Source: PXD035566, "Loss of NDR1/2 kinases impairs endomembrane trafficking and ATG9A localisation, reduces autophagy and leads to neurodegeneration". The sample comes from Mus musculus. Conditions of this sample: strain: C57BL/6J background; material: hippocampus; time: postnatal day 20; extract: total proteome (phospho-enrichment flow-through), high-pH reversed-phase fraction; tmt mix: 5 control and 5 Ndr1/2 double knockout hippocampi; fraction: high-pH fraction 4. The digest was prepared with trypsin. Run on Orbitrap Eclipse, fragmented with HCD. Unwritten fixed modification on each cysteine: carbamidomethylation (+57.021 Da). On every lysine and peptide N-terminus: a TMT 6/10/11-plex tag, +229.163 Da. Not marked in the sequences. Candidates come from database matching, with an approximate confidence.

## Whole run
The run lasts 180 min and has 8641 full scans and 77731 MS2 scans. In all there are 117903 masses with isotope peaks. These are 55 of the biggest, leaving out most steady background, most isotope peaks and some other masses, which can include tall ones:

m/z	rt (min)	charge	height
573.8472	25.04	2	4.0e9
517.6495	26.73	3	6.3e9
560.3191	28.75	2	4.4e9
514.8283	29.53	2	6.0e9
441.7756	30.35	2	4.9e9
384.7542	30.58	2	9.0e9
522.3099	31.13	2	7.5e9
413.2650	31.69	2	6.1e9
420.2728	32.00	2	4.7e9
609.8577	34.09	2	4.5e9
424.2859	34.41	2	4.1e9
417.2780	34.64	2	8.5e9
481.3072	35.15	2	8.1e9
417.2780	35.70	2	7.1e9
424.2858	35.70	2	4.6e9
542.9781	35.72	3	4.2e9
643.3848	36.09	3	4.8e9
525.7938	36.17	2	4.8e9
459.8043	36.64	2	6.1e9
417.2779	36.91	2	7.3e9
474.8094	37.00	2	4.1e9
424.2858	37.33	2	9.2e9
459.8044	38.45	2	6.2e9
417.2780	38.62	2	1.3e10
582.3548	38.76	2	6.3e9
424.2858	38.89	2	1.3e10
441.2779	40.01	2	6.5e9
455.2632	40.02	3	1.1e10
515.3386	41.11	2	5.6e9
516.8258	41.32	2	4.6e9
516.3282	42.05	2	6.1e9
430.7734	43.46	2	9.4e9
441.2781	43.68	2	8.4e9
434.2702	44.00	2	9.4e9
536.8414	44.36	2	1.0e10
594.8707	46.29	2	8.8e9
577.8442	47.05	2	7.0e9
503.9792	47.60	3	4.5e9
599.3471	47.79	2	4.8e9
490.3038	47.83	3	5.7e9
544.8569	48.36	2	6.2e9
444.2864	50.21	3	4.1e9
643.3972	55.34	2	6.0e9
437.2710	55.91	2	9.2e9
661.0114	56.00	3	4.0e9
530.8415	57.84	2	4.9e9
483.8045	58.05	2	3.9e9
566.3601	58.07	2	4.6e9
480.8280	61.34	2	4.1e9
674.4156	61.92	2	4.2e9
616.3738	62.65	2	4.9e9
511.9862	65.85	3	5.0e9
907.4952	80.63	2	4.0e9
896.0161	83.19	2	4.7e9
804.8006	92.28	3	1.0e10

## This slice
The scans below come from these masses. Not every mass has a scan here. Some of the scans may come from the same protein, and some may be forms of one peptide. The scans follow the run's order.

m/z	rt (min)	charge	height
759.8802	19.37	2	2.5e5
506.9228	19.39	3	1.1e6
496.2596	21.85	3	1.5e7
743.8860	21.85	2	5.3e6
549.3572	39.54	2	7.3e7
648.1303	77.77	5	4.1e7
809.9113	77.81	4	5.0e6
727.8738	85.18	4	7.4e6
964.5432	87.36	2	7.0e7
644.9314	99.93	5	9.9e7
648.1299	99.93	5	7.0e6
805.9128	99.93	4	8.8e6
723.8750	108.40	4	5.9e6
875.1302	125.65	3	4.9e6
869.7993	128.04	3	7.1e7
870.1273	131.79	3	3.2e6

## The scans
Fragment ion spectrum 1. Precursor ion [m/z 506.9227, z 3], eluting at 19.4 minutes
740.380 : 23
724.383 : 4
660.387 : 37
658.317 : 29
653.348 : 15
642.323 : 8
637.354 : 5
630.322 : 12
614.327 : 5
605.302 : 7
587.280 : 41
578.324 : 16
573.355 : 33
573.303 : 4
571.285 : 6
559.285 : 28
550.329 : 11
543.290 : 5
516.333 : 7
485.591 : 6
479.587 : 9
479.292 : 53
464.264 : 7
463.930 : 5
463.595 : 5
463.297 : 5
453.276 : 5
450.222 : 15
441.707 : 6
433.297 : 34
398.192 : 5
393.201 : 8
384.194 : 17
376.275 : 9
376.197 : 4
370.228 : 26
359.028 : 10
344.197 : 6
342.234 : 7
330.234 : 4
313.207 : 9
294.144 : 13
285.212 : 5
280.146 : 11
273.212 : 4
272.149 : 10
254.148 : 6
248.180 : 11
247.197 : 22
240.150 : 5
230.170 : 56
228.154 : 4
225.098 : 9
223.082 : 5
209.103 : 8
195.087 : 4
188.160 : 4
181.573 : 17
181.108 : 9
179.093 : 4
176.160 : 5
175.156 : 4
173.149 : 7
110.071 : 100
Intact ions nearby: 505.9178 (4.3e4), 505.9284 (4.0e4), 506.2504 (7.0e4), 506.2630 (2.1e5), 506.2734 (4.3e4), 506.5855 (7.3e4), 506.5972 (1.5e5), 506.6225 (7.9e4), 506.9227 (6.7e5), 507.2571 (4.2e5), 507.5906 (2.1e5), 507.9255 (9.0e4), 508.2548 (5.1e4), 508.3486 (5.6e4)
Peak annotations: {"376.28": "y1 +K", "433.30": "y2 +G", "637.35": "y4 +GM(ox)", "724.38": "y5 +S", "393.20": "b1 +M(diox)", "450.22": "b2 +G", "587.28": "b3 +H", "294.14": "b3(2+)", "658.32": "b4 +A", "398.19": "b5(2+) +H", "441.71": "b6(2+) +S", "516.33": "y3-CH4SO", "573.36": "y4-CH4SO", "660.39": "y5-CH4SO", "559.29": "a3", "630.32": "a4", "485.59": "prec-CH4SO(3+)", "110.07": "imm. H", "230.17": "tag ion"}
Leading candidate: M(diox)GHAHSGM(ox)GK
How sure: 90%
From: Synapsin-1 (Syn1, O88935)

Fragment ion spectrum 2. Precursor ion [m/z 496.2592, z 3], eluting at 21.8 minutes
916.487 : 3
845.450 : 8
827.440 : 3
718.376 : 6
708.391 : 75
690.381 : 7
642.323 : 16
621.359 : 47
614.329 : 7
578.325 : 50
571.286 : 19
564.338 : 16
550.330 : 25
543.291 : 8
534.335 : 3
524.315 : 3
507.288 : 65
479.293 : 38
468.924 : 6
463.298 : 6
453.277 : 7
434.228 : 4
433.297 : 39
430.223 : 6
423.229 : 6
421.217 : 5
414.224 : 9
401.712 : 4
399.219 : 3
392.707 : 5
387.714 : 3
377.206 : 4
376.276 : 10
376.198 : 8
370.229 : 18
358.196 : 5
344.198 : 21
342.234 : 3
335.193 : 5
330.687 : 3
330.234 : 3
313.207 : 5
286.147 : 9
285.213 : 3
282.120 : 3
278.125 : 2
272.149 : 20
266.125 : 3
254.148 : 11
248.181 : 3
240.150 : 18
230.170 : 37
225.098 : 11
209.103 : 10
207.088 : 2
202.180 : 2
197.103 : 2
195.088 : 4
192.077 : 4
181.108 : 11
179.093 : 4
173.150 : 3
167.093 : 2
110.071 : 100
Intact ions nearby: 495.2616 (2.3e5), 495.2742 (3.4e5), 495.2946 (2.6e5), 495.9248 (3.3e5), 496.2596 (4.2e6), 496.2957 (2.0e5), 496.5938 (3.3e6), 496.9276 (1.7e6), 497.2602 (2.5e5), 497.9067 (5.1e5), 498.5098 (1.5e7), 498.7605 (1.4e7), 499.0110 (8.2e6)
Peak annotations: {"376.28": "y1 +K", "433.30": "y2 +G", "564.34": "y3 +M", "621.36": "y4 +G", "708.39": "y5 +S", "845.45": "y6 +H", "423.23": "y6(2+)", "916.49": "y7 +A", "377.21": "b1 +M(ox)", "434.23": "b2 +G", "571.29": "b3 +H", "286.15": "b3(2+)", "642.32": "b4 +A", "690.38": "y5-H2O", "827.44": "y6-H2O", "414.22": "y6-H2O(2+)", "370.23": "b2-CH4SO", "507.29": "b3-CH4SO", "578.33": "b4-CH4SO", "543.29": "a3", "614.33": "a4", "167.09": "internal-GH-CO", "181.11": "internal-HA-CO", "195.09": "internal-GH", "197.10": "internal-HS-CO", "207.09": "internal-HS-H2O", "209.10": "internal-HA", "225.10": "internal-HS", "266.13": "internal-GHA", "282.12": "internal-HSG", "110.07": "imm. H", "230.17": "tag ion"}
Leading candidate: M(ox)GHAHSGMGK
How sure: 99%
From: Synapsin-1 (Syn1, O88935)

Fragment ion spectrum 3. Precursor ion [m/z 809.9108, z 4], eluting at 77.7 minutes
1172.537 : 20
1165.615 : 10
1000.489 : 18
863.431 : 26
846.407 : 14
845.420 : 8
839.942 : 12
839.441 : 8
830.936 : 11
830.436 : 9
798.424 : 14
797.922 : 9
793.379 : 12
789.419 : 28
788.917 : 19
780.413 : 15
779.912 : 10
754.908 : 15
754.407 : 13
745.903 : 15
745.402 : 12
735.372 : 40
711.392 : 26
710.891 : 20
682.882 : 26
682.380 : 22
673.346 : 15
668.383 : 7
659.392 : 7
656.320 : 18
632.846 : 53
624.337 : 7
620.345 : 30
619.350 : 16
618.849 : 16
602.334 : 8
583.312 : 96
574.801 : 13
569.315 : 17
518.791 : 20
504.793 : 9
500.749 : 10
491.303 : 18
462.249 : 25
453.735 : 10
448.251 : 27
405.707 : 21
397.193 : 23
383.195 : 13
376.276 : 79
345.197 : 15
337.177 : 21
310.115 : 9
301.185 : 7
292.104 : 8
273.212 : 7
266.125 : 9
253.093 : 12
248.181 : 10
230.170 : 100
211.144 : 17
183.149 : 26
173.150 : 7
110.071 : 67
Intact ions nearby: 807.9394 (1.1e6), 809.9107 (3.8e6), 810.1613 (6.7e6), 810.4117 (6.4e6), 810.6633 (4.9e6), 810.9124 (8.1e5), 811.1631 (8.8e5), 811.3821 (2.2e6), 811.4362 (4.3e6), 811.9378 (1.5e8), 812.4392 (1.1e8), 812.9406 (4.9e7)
Peak annotations: {"376.28": "y1 +K", "491.30": "y2 +D", "620.35": "y3 +E", "735.37": "y4 +D", "863.43": "y5 +Q", "1000.49": "y6 +H", "500.75": "y6(2+)", "1172.54": "y8 +GD", "345.20": "b1 +D", "673.35": "b4 +GRD", "337.18": "b4(2+)", "405.71": "b5(2+) +H", "462.25": "b6(2+) +I", "518.79": "b7(2+) +I", "1165.62": "b8 +E", "583.31": "b8(2+)", "632.85": "b9(2+) +V", "682.38": "b10(2+) +V", "710.89": "b11(2+) +G", "754.41": "b12(2+) +S", "797.92": "b13(2+) +S", "602.33": "y3-H2O", "845.42": "y5-H2O", "846.41": "y5-NH3", "656.32": "b4-NH3", "793.38": "b5-NH3", "397.19": "b5-NH3(2+)", "453.74": "b6-NH3(2+)", "574.80": "b8-NH3(2+)", "624.34": "b9-NH3(2+)", "745.40": "b12-H2O(2+)", "788.92": "b13-H2O(2+)", "183.15": "internal-PL-CO", "211.14": "internal-PL", "253.09": "internal-DH", "266.13": "internal-HQ", "310.12": "internal-GDH", "110.07": "imm. H", "230.17": "tag ion", "682.88": "b10(2+) 13C", "711.39": "b11(2+) 13C", "745.90": "b12-H2O(2+) 13C", "754.91": "b12(2+) 13C", "789.42": "b13-H2O(2+) 13C", "798.42": "b13(2+) 13C"}
Leading candidate: DGRDHIIEVVGSSM(ox)PLIGDHQDEDK
How sure: 99%
From: Synapsin-1 (Syn1, O88935)

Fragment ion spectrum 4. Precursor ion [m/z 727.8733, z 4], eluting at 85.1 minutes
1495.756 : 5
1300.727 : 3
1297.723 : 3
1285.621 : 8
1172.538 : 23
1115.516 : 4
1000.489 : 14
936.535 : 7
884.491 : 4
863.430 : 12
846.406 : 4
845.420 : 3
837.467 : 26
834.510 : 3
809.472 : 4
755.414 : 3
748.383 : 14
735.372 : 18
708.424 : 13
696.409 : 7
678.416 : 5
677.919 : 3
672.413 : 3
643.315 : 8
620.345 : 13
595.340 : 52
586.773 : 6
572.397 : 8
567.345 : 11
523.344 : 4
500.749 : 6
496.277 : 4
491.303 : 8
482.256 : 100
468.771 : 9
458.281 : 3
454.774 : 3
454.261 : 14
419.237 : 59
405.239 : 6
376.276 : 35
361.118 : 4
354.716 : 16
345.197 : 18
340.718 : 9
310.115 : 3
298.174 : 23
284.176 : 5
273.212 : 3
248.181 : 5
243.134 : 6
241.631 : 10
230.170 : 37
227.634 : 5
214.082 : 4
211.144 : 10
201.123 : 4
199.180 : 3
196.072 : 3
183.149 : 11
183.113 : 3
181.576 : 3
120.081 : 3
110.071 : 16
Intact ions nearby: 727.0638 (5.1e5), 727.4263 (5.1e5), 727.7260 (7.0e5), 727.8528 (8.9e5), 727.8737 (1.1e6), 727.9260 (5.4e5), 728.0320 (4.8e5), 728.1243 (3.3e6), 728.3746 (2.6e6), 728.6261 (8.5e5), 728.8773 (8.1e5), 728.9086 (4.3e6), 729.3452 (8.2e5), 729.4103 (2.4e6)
Compared with scan 3, this peptide measures about 328.15 Da lighter. Recurring here: that scan's y1, y2, y3, y4, y5, y6, y6(2+) and y8. Shifted by that mass, divided by the ion's charge: that scan's b5(2+) to 241.63 (b2(2+) here), b6(2+) to 298.17 (b3(2+) here), b7(2+) to 354.72 (b4(2+) here), b8 to 837.47 (b5 here), b8(2+) to 419.24 (b5(2+) here).
Peak annotations: {"376.28": "y1 +K", "491.30": "y2 +D", "620.35": "y3 +E", "735.37": "y4 +D", "863.43": "y5 +Q", "1000.49": "y6 +H", "500.75": "y6(2+)", "1115.52": "y7 +D", "1172.54": "y8 +G", "586.77": "y8(2+)", "1285.62": "y9 +I", "643.32": "y9(2+)", "1495.76": "y11 +PL", "748.38": "y11(2+)", "345.20": "b1 +D", "482.26": "b2 +H", "241.63": "b2(2+)", "595.34": "b3 +I", "298.17": "b3(2+)", "708.42": "b4 +I", "354.72": "b4(2+)", "837.47": "b5 +E", "419.24": "b5(2+)", "936.54": "b6 +V", "468.77": "b6(2+)", "845.42": "y5-H2O", "846.41": "y5-NH3", "454.26": "a2", "567.35": "a3", "809.47": "a5", "183.15": "internal-PL-CO", "211.14": "internal-PL", "243.13": "internal-IE", "310.12": "internal-GDH", "496.28": "internal-PLIGD", "110.07": "imm. H", "230.17": "tag ion"}
Leading candidate: DHIIEVVGSSM(ox)PLIGDHQDEDK
How sure: 99%
From: Synapsin-1 (Syn1, O88935)

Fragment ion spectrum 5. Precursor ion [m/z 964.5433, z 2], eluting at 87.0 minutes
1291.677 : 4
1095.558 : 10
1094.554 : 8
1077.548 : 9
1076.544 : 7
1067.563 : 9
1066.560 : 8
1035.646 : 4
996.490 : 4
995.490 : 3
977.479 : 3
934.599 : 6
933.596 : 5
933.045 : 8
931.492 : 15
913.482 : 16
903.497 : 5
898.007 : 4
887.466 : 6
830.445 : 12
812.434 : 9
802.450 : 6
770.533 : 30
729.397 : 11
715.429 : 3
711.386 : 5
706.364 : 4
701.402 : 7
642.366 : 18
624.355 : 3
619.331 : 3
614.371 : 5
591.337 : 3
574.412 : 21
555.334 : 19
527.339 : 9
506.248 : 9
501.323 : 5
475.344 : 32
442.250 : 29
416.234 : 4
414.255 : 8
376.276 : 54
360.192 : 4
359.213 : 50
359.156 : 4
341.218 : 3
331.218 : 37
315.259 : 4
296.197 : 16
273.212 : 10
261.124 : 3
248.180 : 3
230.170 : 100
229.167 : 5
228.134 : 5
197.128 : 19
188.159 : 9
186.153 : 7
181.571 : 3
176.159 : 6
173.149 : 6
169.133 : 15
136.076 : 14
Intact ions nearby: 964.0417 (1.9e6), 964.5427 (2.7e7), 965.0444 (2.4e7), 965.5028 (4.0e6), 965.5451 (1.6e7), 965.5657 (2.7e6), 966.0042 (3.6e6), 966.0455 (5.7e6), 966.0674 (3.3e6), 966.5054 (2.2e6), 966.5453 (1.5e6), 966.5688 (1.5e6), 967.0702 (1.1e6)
Peak annotations: {"376.28": "y1 +K", "475.34": "y2 +V", "574.41": "y3 +V", "770.53": "y5 +PV", "933.60": "y6 +Y", "359.21": "b1 +E", "506.25": "b2 +M(ox)", "619.33": "b3 +L", "706.36": "b4 +S", "995.49": "b7 +STT", "442.25": "b2-CH4SO", "555.33": "b3-CH4SO", "642.37": "b4-CH4SO", "729.40": "b5-CH4SO", "830.45": "b6-CH4SO", "931.49": "b7-CH4SO", "977.48": "b7-H2O", "1094.55": "b8-CH4SO", "331.22": "a1", "591.34": "a3", "296.20": "internal-PVV", "360.19": "internal-YPV", "136.08": "imm. Y", "230.17": "tag ion", "934.60": "y6 13C", "996.49": "b7 13C", "1095.56": "b8-CH4SO 13C"}
Leading candidate: EM(ox)LSSTTYPVVVK
How sure: 99%
From: Synapsin-1 (Syn1, O88935)

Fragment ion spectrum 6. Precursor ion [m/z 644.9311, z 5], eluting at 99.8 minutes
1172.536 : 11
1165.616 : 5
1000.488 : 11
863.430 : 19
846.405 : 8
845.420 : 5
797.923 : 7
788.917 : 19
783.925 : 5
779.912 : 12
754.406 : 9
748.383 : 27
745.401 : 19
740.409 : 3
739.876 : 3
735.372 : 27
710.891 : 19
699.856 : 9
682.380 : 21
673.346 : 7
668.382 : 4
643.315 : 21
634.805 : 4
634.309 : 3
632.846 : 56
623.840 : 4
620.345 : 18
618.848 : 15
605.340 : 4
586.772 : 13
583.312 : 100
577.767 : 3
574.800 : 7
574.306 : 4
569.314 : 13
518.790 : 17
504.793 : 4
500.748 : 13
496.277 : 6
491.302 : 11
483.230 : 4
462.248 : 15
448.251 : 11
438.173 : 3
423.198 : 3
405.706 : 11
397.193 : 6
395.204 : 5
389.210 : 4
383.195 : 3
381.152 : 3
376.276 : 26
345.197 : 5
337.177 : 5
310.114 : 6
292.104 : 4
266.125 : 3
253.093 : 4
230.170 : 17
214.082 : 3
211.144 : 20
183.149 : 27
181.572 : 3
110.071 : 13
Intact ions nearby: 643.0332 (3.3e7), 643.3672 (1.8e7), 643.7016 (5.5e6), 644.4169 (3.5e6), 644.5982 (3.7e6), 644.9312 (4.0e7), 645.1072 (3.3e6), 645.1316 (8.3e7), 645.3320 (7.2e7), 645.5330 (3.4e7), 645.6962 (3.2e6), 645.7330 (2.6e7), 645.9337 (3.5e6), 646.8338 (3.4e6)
Relative to scan 3, this peptide measures about 15.99 Da lighter. Shared peaks include scan 3's y1, y2, y3, y4, y5, y6, y6(2+) and y8.
Peak annotations: {"376.28": "y1 +K", "491.30": "y2 +D", "620.35": "y3 +E", "735.37": "y4 +D", "863.43": "y5 +Q", "1000.49": "y6 +H", "500.75": "y6(2+)", "1172.54": "y8 +GD", "586.77": "y8(2+)", "643.32": "y9(2+) +I", "699.86": "y10(2+) +L", "748.38": "y11(2+) +P", "345.20": "b1 +D", "673.35": "b4 +GRD", "337.18": "b4(2+)", "405.71": "b5(2+) +H", "462.25": "b6(2+) +I", "518.79": "b7(2+) +I", "1165.62": "b8 +E", "583.31": "b8(2+)", "389.21": "b8(3+)", "632.85": "b9(2+) +V", "682.38": "b10(2+) +V", "710.89": "b11(2+) +G", "754.41": "b12(2+) +S", "797.92": "b13(2+) +S", "845.42": "y5-H2O", "846.41": "y5-NH3", "577.77": "y8-H2O(2+)", "634.31": "y9-H2O(2+)", "634.81": "y9-NH3(2+)", "739.88": "y11-NH3(2+)", "397.19": "b5-NH3(2+)", "574.31": "b8-H2O(2+)", "574.80": "b8-NH3(2+)", "623.84": "b9-H2O(2+)", "745.40": "b12-H2O(2+)", "788.92": "b13-H2O(2+)", "183.15": "internal-PL-CO", "211.14": "internal-PL", "253.09": "internal-DH", "266.13": "internal-HQ", "310.11": "internal-GDH", "381.15": "internal-DHQ", "423.20": "internal-IGDH", "438.17": "internal-GDHQ", "496.28": "internal-PLIGD", "110.07": "imm. H", "230.17": "tag ion"}
Leading candidate: DGRDHIIEVVGSSMPLIGDHQDEDK
How sure: 99%
From: Synapsin-1 (Syn1, O88935)

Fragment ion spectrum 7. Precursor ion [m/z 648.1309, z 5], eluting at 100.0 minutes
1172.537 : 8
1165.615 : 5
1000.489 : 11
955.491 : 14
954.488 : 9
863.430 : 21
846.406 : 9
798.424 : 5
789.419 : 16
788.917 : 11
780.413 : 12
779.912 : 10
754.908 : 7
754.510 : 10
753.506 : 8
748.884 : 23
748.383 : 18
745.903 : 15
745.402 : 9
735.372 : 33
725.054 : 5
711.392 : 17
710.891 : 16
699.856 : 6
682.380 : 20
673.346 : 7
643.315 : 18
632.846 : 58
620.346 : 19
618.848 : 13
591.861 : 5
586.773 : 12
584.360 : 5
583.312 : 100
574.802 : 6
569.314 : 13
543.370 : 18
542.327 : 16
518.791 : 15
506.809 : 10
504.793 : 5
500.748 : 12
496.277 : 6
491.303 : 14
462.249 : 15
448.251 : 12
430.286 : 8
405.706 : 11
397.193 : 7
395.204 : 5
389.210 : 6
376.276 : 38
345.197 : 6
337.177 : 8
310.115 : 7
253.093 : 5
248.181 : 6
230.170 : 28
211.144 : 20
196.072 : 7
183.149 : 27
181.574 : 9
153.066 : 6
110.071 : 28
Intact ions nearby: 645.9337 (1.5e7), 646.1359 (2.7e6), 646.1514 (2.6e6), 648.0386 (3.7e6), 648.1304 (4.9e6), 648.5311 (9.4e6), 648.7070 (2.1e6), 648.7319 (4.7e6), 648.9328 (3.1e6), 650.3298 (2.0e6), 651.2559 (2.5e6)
Same neutral mass as scan 3, in a different charge state, but 22 min later. Shared peaks include that scan's y1, y2, y3, y4, y5, y6, y6(2+) and y8.
Peak annotations: {"376.28": "y1 +K", "491.30": "y2 +D", "620.35": "y3 +E", "735.37": "y4 +D", "863.43": "y5 +Q", "1000.49": "y6 +H", "500.75": "y6(2+)", "1172.54": "y8 +GD", "586.77": "y8(2+)", "643.32": "y9(2+) +I", "699.86": "y10(2+) +L", "748.38": "y11(2+) +P", "345.20": "b1 +D", "673.35": "b4 +GRD", "337.18": "b4(2+)", "405.71": "b5(2+) +H", "462.25": "b6(2+) +I", "518.79": "b7(2+) +I", "1165.62": "b8 +E", "583.31": "b8(2+)", "389.21": "b8(3+)", "632.85": "b9(2+) +V", "682.38": "b10(2+) +V", "710.89": "b11(2+) +G", "846.41": "y5-NH3", "397.19": "b5-NH3(2+)", "574.80": "b8-NH3(2+)", "745.40": "b12-H2O(2+)", "788.92": "b13-H2O(2+)", "183.15": "internal-PL-CO", "211.14": "internal-PL", "253.09": "internal-DH", "310.12": "internal-GDH", "496.28": "internal-PLIGD", "110.07": "imm. H", "230.17": "tag ion", "711.39": "b11(2+) 13C", "745.90": "b12-H2O(2+) 13C", "748.88": "y11(2+) 13C", "789.42": "b13-H2O(2+) 13C"}
Leading candidate: DGRDHIIEVVGSSM(ox)PLIGDHQDEDK
How sure: 99%
From: Synapsin-1 (Syn1, O88935)

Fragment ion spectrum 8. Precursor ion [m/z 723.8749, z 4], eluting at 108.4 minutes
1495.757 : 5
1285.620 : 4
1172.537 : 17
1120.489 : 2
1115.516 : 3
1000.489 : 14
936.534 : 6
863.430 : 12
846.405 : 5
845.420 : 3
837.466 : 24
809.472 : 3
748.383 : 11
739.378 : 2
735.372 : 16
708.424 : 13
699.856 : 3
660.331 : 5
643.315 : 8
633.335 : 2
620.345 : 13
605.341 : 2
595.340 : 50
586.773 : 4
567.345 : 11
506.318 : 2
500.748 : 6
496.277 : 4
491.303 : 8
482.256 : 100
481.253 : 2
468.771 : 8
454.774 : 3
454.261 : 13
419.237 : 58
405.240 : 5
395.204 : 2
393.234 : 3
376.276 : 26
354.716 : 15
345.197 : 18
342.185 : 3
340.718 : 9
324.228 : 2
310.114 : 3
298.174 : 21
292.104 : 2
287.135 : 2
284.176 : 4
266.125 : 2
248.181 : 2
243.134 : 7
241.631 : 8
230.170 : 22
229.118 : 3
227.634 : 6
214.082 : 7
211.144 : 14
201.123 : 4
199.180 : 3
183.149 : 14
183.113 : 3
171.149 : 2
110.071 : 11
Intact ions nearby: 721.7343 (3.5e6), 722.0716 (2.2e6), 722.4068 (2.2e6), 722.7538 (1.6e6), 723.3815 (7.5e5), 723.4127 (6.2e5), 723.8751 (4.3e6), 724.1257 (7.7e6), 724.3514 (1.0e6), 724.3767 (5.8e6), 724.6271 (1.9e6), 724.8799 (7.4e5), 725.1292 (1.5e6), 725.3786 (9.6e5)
Against scan 4, the neutral mass is about 15.99 Da lighter. Shared peaks include that scan's y6(2+), y7, y8, y8(2+), y9, y9(2+), y11 and y11(2+).
Peak annotations: {"376.28": "y1 +K", "491.30": "y2 +D", "620.35": "y3 +E", "735.37": "y4 +D", "863.43": "y5 +Q", "1000.49": "y6 +H", "500.75": "y6(2+)", "1115.52": "y7 +D", "1172.54": "y8 +G", "586.77": "y8(2+)", "1285.62": "y9 +I", "643.32": "y9(2+)", "699.86": "y10(2+) +L", "1495.76": "y11 +P", "748.38": "y11(2+)", "345.20": "b1 +D", "482.26": "b2 +H", "241.63": "b2(2+)", "595.34": "b3 +I", "298.17": "b3(2+)", "708.42": "b4 +I", "354.72": "b4(2+)", "837.47": "b5 +E", "419.24": "b5(2+)", "936.53": "b6 +V", "468.77": "b6(2+)", "845.42": "y5-H2O", "846.41": "y5-NH3", "739.38": "y11-H2O(2+)", "454.26": "a2", "567.35": "a3", "809.47": "a5", "183.15": "internal-PL-CO", "201.12": "internal-EV-CO", "211.14": "internal-PL", "229.12": "internal-EV", "243.13": "internal-IE", "266.13": "internal-HQ", "310.11": "internal-GDH", "324.23": "internal-PLI", "342.19": "internal-MPL", "496.28": "internal-PLIGD", "633.34": "internal-PLIGDH", "110.07": "imm. H", "230.17": "tag ion"}
Leading candidate: DHIIEVVGSSMPLIGDHQDEDK
How sure: 99%
From: Synapsin-1 (Syn1, O88935)

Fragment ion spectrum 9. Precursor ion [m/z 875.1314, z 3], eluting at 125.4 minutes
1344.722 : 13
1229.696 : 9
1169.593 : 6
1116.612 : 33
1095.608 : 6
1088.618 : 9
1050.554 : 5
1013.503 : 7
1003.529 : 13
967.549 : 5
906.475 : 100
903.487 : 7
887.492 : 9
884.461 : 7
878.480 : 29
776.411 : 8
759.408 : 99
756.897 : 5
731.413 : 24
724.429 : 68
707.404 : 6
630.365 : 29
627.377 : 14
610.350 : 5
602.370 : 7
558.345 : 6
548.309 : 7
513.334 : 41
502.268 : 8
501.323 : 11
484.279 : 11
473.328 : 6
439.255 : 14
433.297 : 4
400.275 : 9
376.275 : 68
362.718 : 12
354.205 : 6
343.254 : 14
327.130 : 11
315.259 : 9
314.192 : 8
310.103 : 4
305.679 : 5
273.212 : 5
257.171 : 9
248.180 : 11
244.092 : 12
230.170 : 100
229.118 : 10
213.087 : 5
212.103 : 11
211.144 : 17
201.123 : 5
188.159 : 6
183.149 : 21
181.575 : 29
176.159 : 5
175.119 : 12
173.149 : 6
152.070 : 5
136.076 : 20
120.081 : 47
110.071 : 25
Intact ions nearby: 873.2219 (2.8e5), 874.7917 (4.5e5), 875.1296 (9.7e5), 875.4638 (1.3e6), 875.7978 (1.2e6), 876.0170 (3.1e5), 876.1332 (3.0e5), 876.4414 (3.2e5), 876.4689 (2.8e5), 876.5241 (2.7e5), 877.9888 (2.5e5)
Peak annotations: nothing assigned
Leading candidate: unidentified

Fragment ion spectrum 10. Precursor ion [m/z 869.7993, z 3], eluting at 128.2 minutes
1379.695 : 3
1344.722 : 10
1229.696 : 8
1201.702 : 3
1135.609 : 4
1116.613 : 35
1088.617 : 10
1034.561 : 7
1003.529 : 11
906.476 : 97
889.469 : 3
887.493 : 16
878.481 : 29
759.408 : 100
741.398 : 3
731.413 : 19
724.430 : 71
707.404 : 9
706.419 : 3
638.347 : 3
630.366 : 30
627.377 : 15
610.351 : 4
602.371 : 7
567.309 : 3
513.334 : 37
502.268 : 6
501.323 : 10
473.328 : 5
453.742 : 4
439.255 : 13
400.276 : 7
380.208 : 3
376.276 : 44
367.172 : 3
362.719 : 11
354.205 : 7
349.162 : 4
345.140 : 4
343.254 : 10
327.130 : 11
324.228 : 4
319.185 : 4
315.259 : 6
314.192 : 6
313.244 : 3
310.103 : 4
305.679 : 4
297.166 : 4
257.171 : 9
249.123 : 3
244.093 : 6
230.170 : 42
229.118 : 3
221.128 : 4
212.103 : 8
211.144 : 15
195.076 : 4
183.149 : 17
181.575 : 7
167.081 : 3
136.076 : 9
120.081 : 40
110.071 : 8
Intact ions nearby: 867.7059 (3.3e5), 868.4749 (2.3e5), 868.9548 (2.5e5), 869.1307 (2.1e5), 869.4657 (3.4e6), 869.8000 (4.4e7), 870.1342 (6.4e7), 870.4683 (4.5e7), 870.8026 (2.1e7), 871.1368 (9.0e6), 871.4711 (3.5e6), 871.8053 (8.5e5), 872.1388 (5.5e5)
Peak annotations: {"376.28": "y1 +K", "513.33": "y2 +H", "257.17": "y2(2+)", "627.38": "y3 +N", "314.19": "y3(2+)", "724.43": "y4 +P", "362.72": "y4(2+)", "887.49": "y5 +Y", "1034.56": "y6 +F", "1135.61": "y7 +T", "343.25": "b1 +L", "400.28": "b2 +G", "501.32": "b3 +T", "630.37": "b4 +E", "759.41": "b5 +E", "906.48": "b6 +F", "1003.53": "b7 +P", "1116.61": "b8 +L", "1229.70": "b9 +I", "1344.72": "b10 +D", "610.35": "y3-NH3", "305.68": "y3-NH3(2+)", "706.42": "y4-H2O", "707.40": "y4-NH3", "354.21": "y4-NH3(2+)", "741.40": "b5-H2O", "315.26": "a1", "473.33": "a3", "602.37": "a4", "731.41": "a5", "878.48": "a6", "1088.62": "a8", "1201.70": "a9", "183.15": "internal-PL-CO", "211.14": "internal-PL", "212.10": "internal-PN", "221.13": "internal-TF-CO", "229.12": "internal-ID", "244.09": "internal-DQ", "249.12": "internal-TF", "324.23": "internal-PLI", "327.13": "internal-DQT-H2O", "345.14": "internal-DQT", "349.16": "internal-PNH", "439.26": "internal-PLID", "567.31": "internal-PLIDQ", "110.07": "imm. H", "120.08": "imm. F", "136.08": "imm. Y", "230.17": "tag ion"}
Leading candidate: LGTEEFPLIDQTFYPNHK
How sure: 99%
From: Synapsin-1 (Syn1, O88935)

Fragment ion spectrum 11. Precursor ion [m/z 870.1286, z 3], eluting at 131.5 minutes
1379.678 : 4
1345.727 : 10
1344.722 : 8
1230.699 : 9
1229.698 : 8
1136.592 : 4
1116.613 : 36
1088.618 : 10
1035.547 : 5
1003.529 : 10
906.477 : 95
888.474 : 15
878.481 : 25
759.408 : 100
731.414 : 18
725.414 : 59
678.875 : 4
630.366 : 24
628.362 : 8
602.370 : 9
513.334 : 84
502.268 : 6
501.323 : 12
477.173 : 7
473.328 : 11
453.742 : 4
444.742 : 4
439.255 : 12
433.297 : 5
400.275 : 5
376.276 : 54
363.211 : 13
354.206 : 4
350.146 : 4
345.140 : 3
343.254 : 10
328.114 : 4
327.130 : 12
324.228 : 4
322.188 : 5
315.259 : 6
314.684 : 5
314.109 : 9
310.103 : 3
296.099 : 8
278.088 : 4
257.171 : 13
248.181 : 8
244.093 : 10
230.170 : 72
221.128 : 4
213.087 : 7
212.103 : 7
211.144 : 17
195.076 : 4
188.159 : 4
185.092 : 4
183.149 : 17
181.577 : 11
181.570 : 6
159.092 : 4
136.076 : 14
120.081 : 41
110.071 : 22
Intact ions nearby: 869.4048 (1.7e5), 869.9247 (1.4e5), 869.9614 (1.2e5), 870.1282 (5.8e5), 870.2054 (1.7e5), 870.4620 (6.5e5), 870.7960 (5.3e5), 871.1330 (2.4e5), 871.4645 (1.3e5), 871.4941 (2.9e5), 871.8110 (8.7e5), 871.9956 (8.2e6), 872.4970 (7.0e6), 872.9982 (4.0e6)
Compared with scan 10, the neutral mass is about 0.99 Da heavier. Shared peaks include that scan's b6, b7, b8, b9, b10, y1, y2 and y2(2+). Moved by the same mass, divided by the ion's charge: that scan's y3 to 628.36, y3(2+) to 314.68, y4 to 725.41, y4(2+) to 363.21, y5 to 888.47.
Peak annotations: {"376.28": "y1 +K", "513.33": "y2 +H", "257.17": "y2(2+)", "628.36": "y3 +N(deam)", "314.68": "y3(2+)", "725.41": "y4 +P", "363.21": "y4(2+)", "888.47": "y5 +Y", "444.74": "y5(2+)", "1035.55": "y6 +F", "1136.59": "y7 +T", "1379.68": "y9 +DQ", "343.25": "b1 +L", "400.28": "b2 +G", "501.32": "b3 +T", "630.37": "b4 +E", "759.41": "b5 +E", "906.48": "b6 +F", "1003.53": "b7 +P", "1116.61": "b8 +L", "1229.70": "b9 +I", "1344.72": "b10 +D", "315.26": "a1", "473.33": "a3", "602.37": "a4", "731.41": "a5", "878.48": "a6", "1088.62": "a8", "183.15": "internal-PL-CO", "185.09": "internal-PN(deam)-CO", "211.14": "internal-PL", "213.09": "internal-PN(deam)", "244.09": "internal-DQ", "324.23": "internal-PLI", "327.13": "internal-DQT-H2O", "345.14": "internal-DQT", "350.15": "internal-PN(deam)H", "439.26": "internal-PLID", "110.07": "imm. H", "120.08": "imm. F", "136.08": "imm. Y", "230.17": "tag ion", "1230.70": "b9 13C", "1345.73": "b10 13C"}
Leading candidate: LGTEEFPLIDQTFYPN(deam)HK
How sure: 99%
From: Synapsin-1 (Syn1, O88935)

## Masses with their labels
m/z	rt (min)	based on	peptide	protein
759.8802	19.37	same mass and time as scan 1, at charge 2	M(diox)GHAHSGM(ox)GK	Syn1
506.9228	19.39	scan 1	M(diox)GHAHSGM(ox)GK	Syn1
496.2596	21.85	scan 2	M(ox)GHAHSGMGK	Syn1
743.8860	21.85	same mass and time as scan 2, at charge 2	M(ox)GHAHSGMGK	Syn1
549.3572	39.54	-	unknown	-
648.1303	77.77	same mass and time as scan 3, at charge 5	DGRDHIIEVVGSSM(ox)PLIGDHQDEDK	Syn1
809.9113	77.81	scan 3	DGRDHIIEVVGSSM(ox)PLIGDHQDEDK	Syn1
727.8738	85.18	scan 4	DHIIEVVGSSM(ox)PLIGDHQDEDK	Syn1
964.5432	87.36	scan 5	EM(ox)LSSTTYPVVVK	Syn1
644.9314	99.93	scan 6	DGRDHIIEVVGSSMPLIGDHQDEDK	Syn1
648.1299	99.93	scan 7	DGRDHIIEVVGSSM(ox)PLIGDHQDEDK	Syn1
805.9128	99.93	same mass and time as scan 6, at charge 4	DGRDHIIEVVGSSMPLIGDHQDEDK	Syn1
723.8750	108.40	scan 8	DHIIEVVGSSMPLIGDHQDEDK	Syn1
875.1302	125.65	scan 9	unknown	-
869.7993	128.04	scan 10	LGTEEFPLIDQTFYPNHK	Syn1
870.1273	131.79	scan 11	LGTEEFPLIDQTFYPN(deam)HK	Syn1

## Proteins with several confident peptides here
- Scans 1, 2, 3, 4, 5, 6, 7, 8, 10 and 11: 5 peptides of Synapsin-1 (Syn1, O88935). These scans cover residues 239-279 and 379-403 of its 706 residues.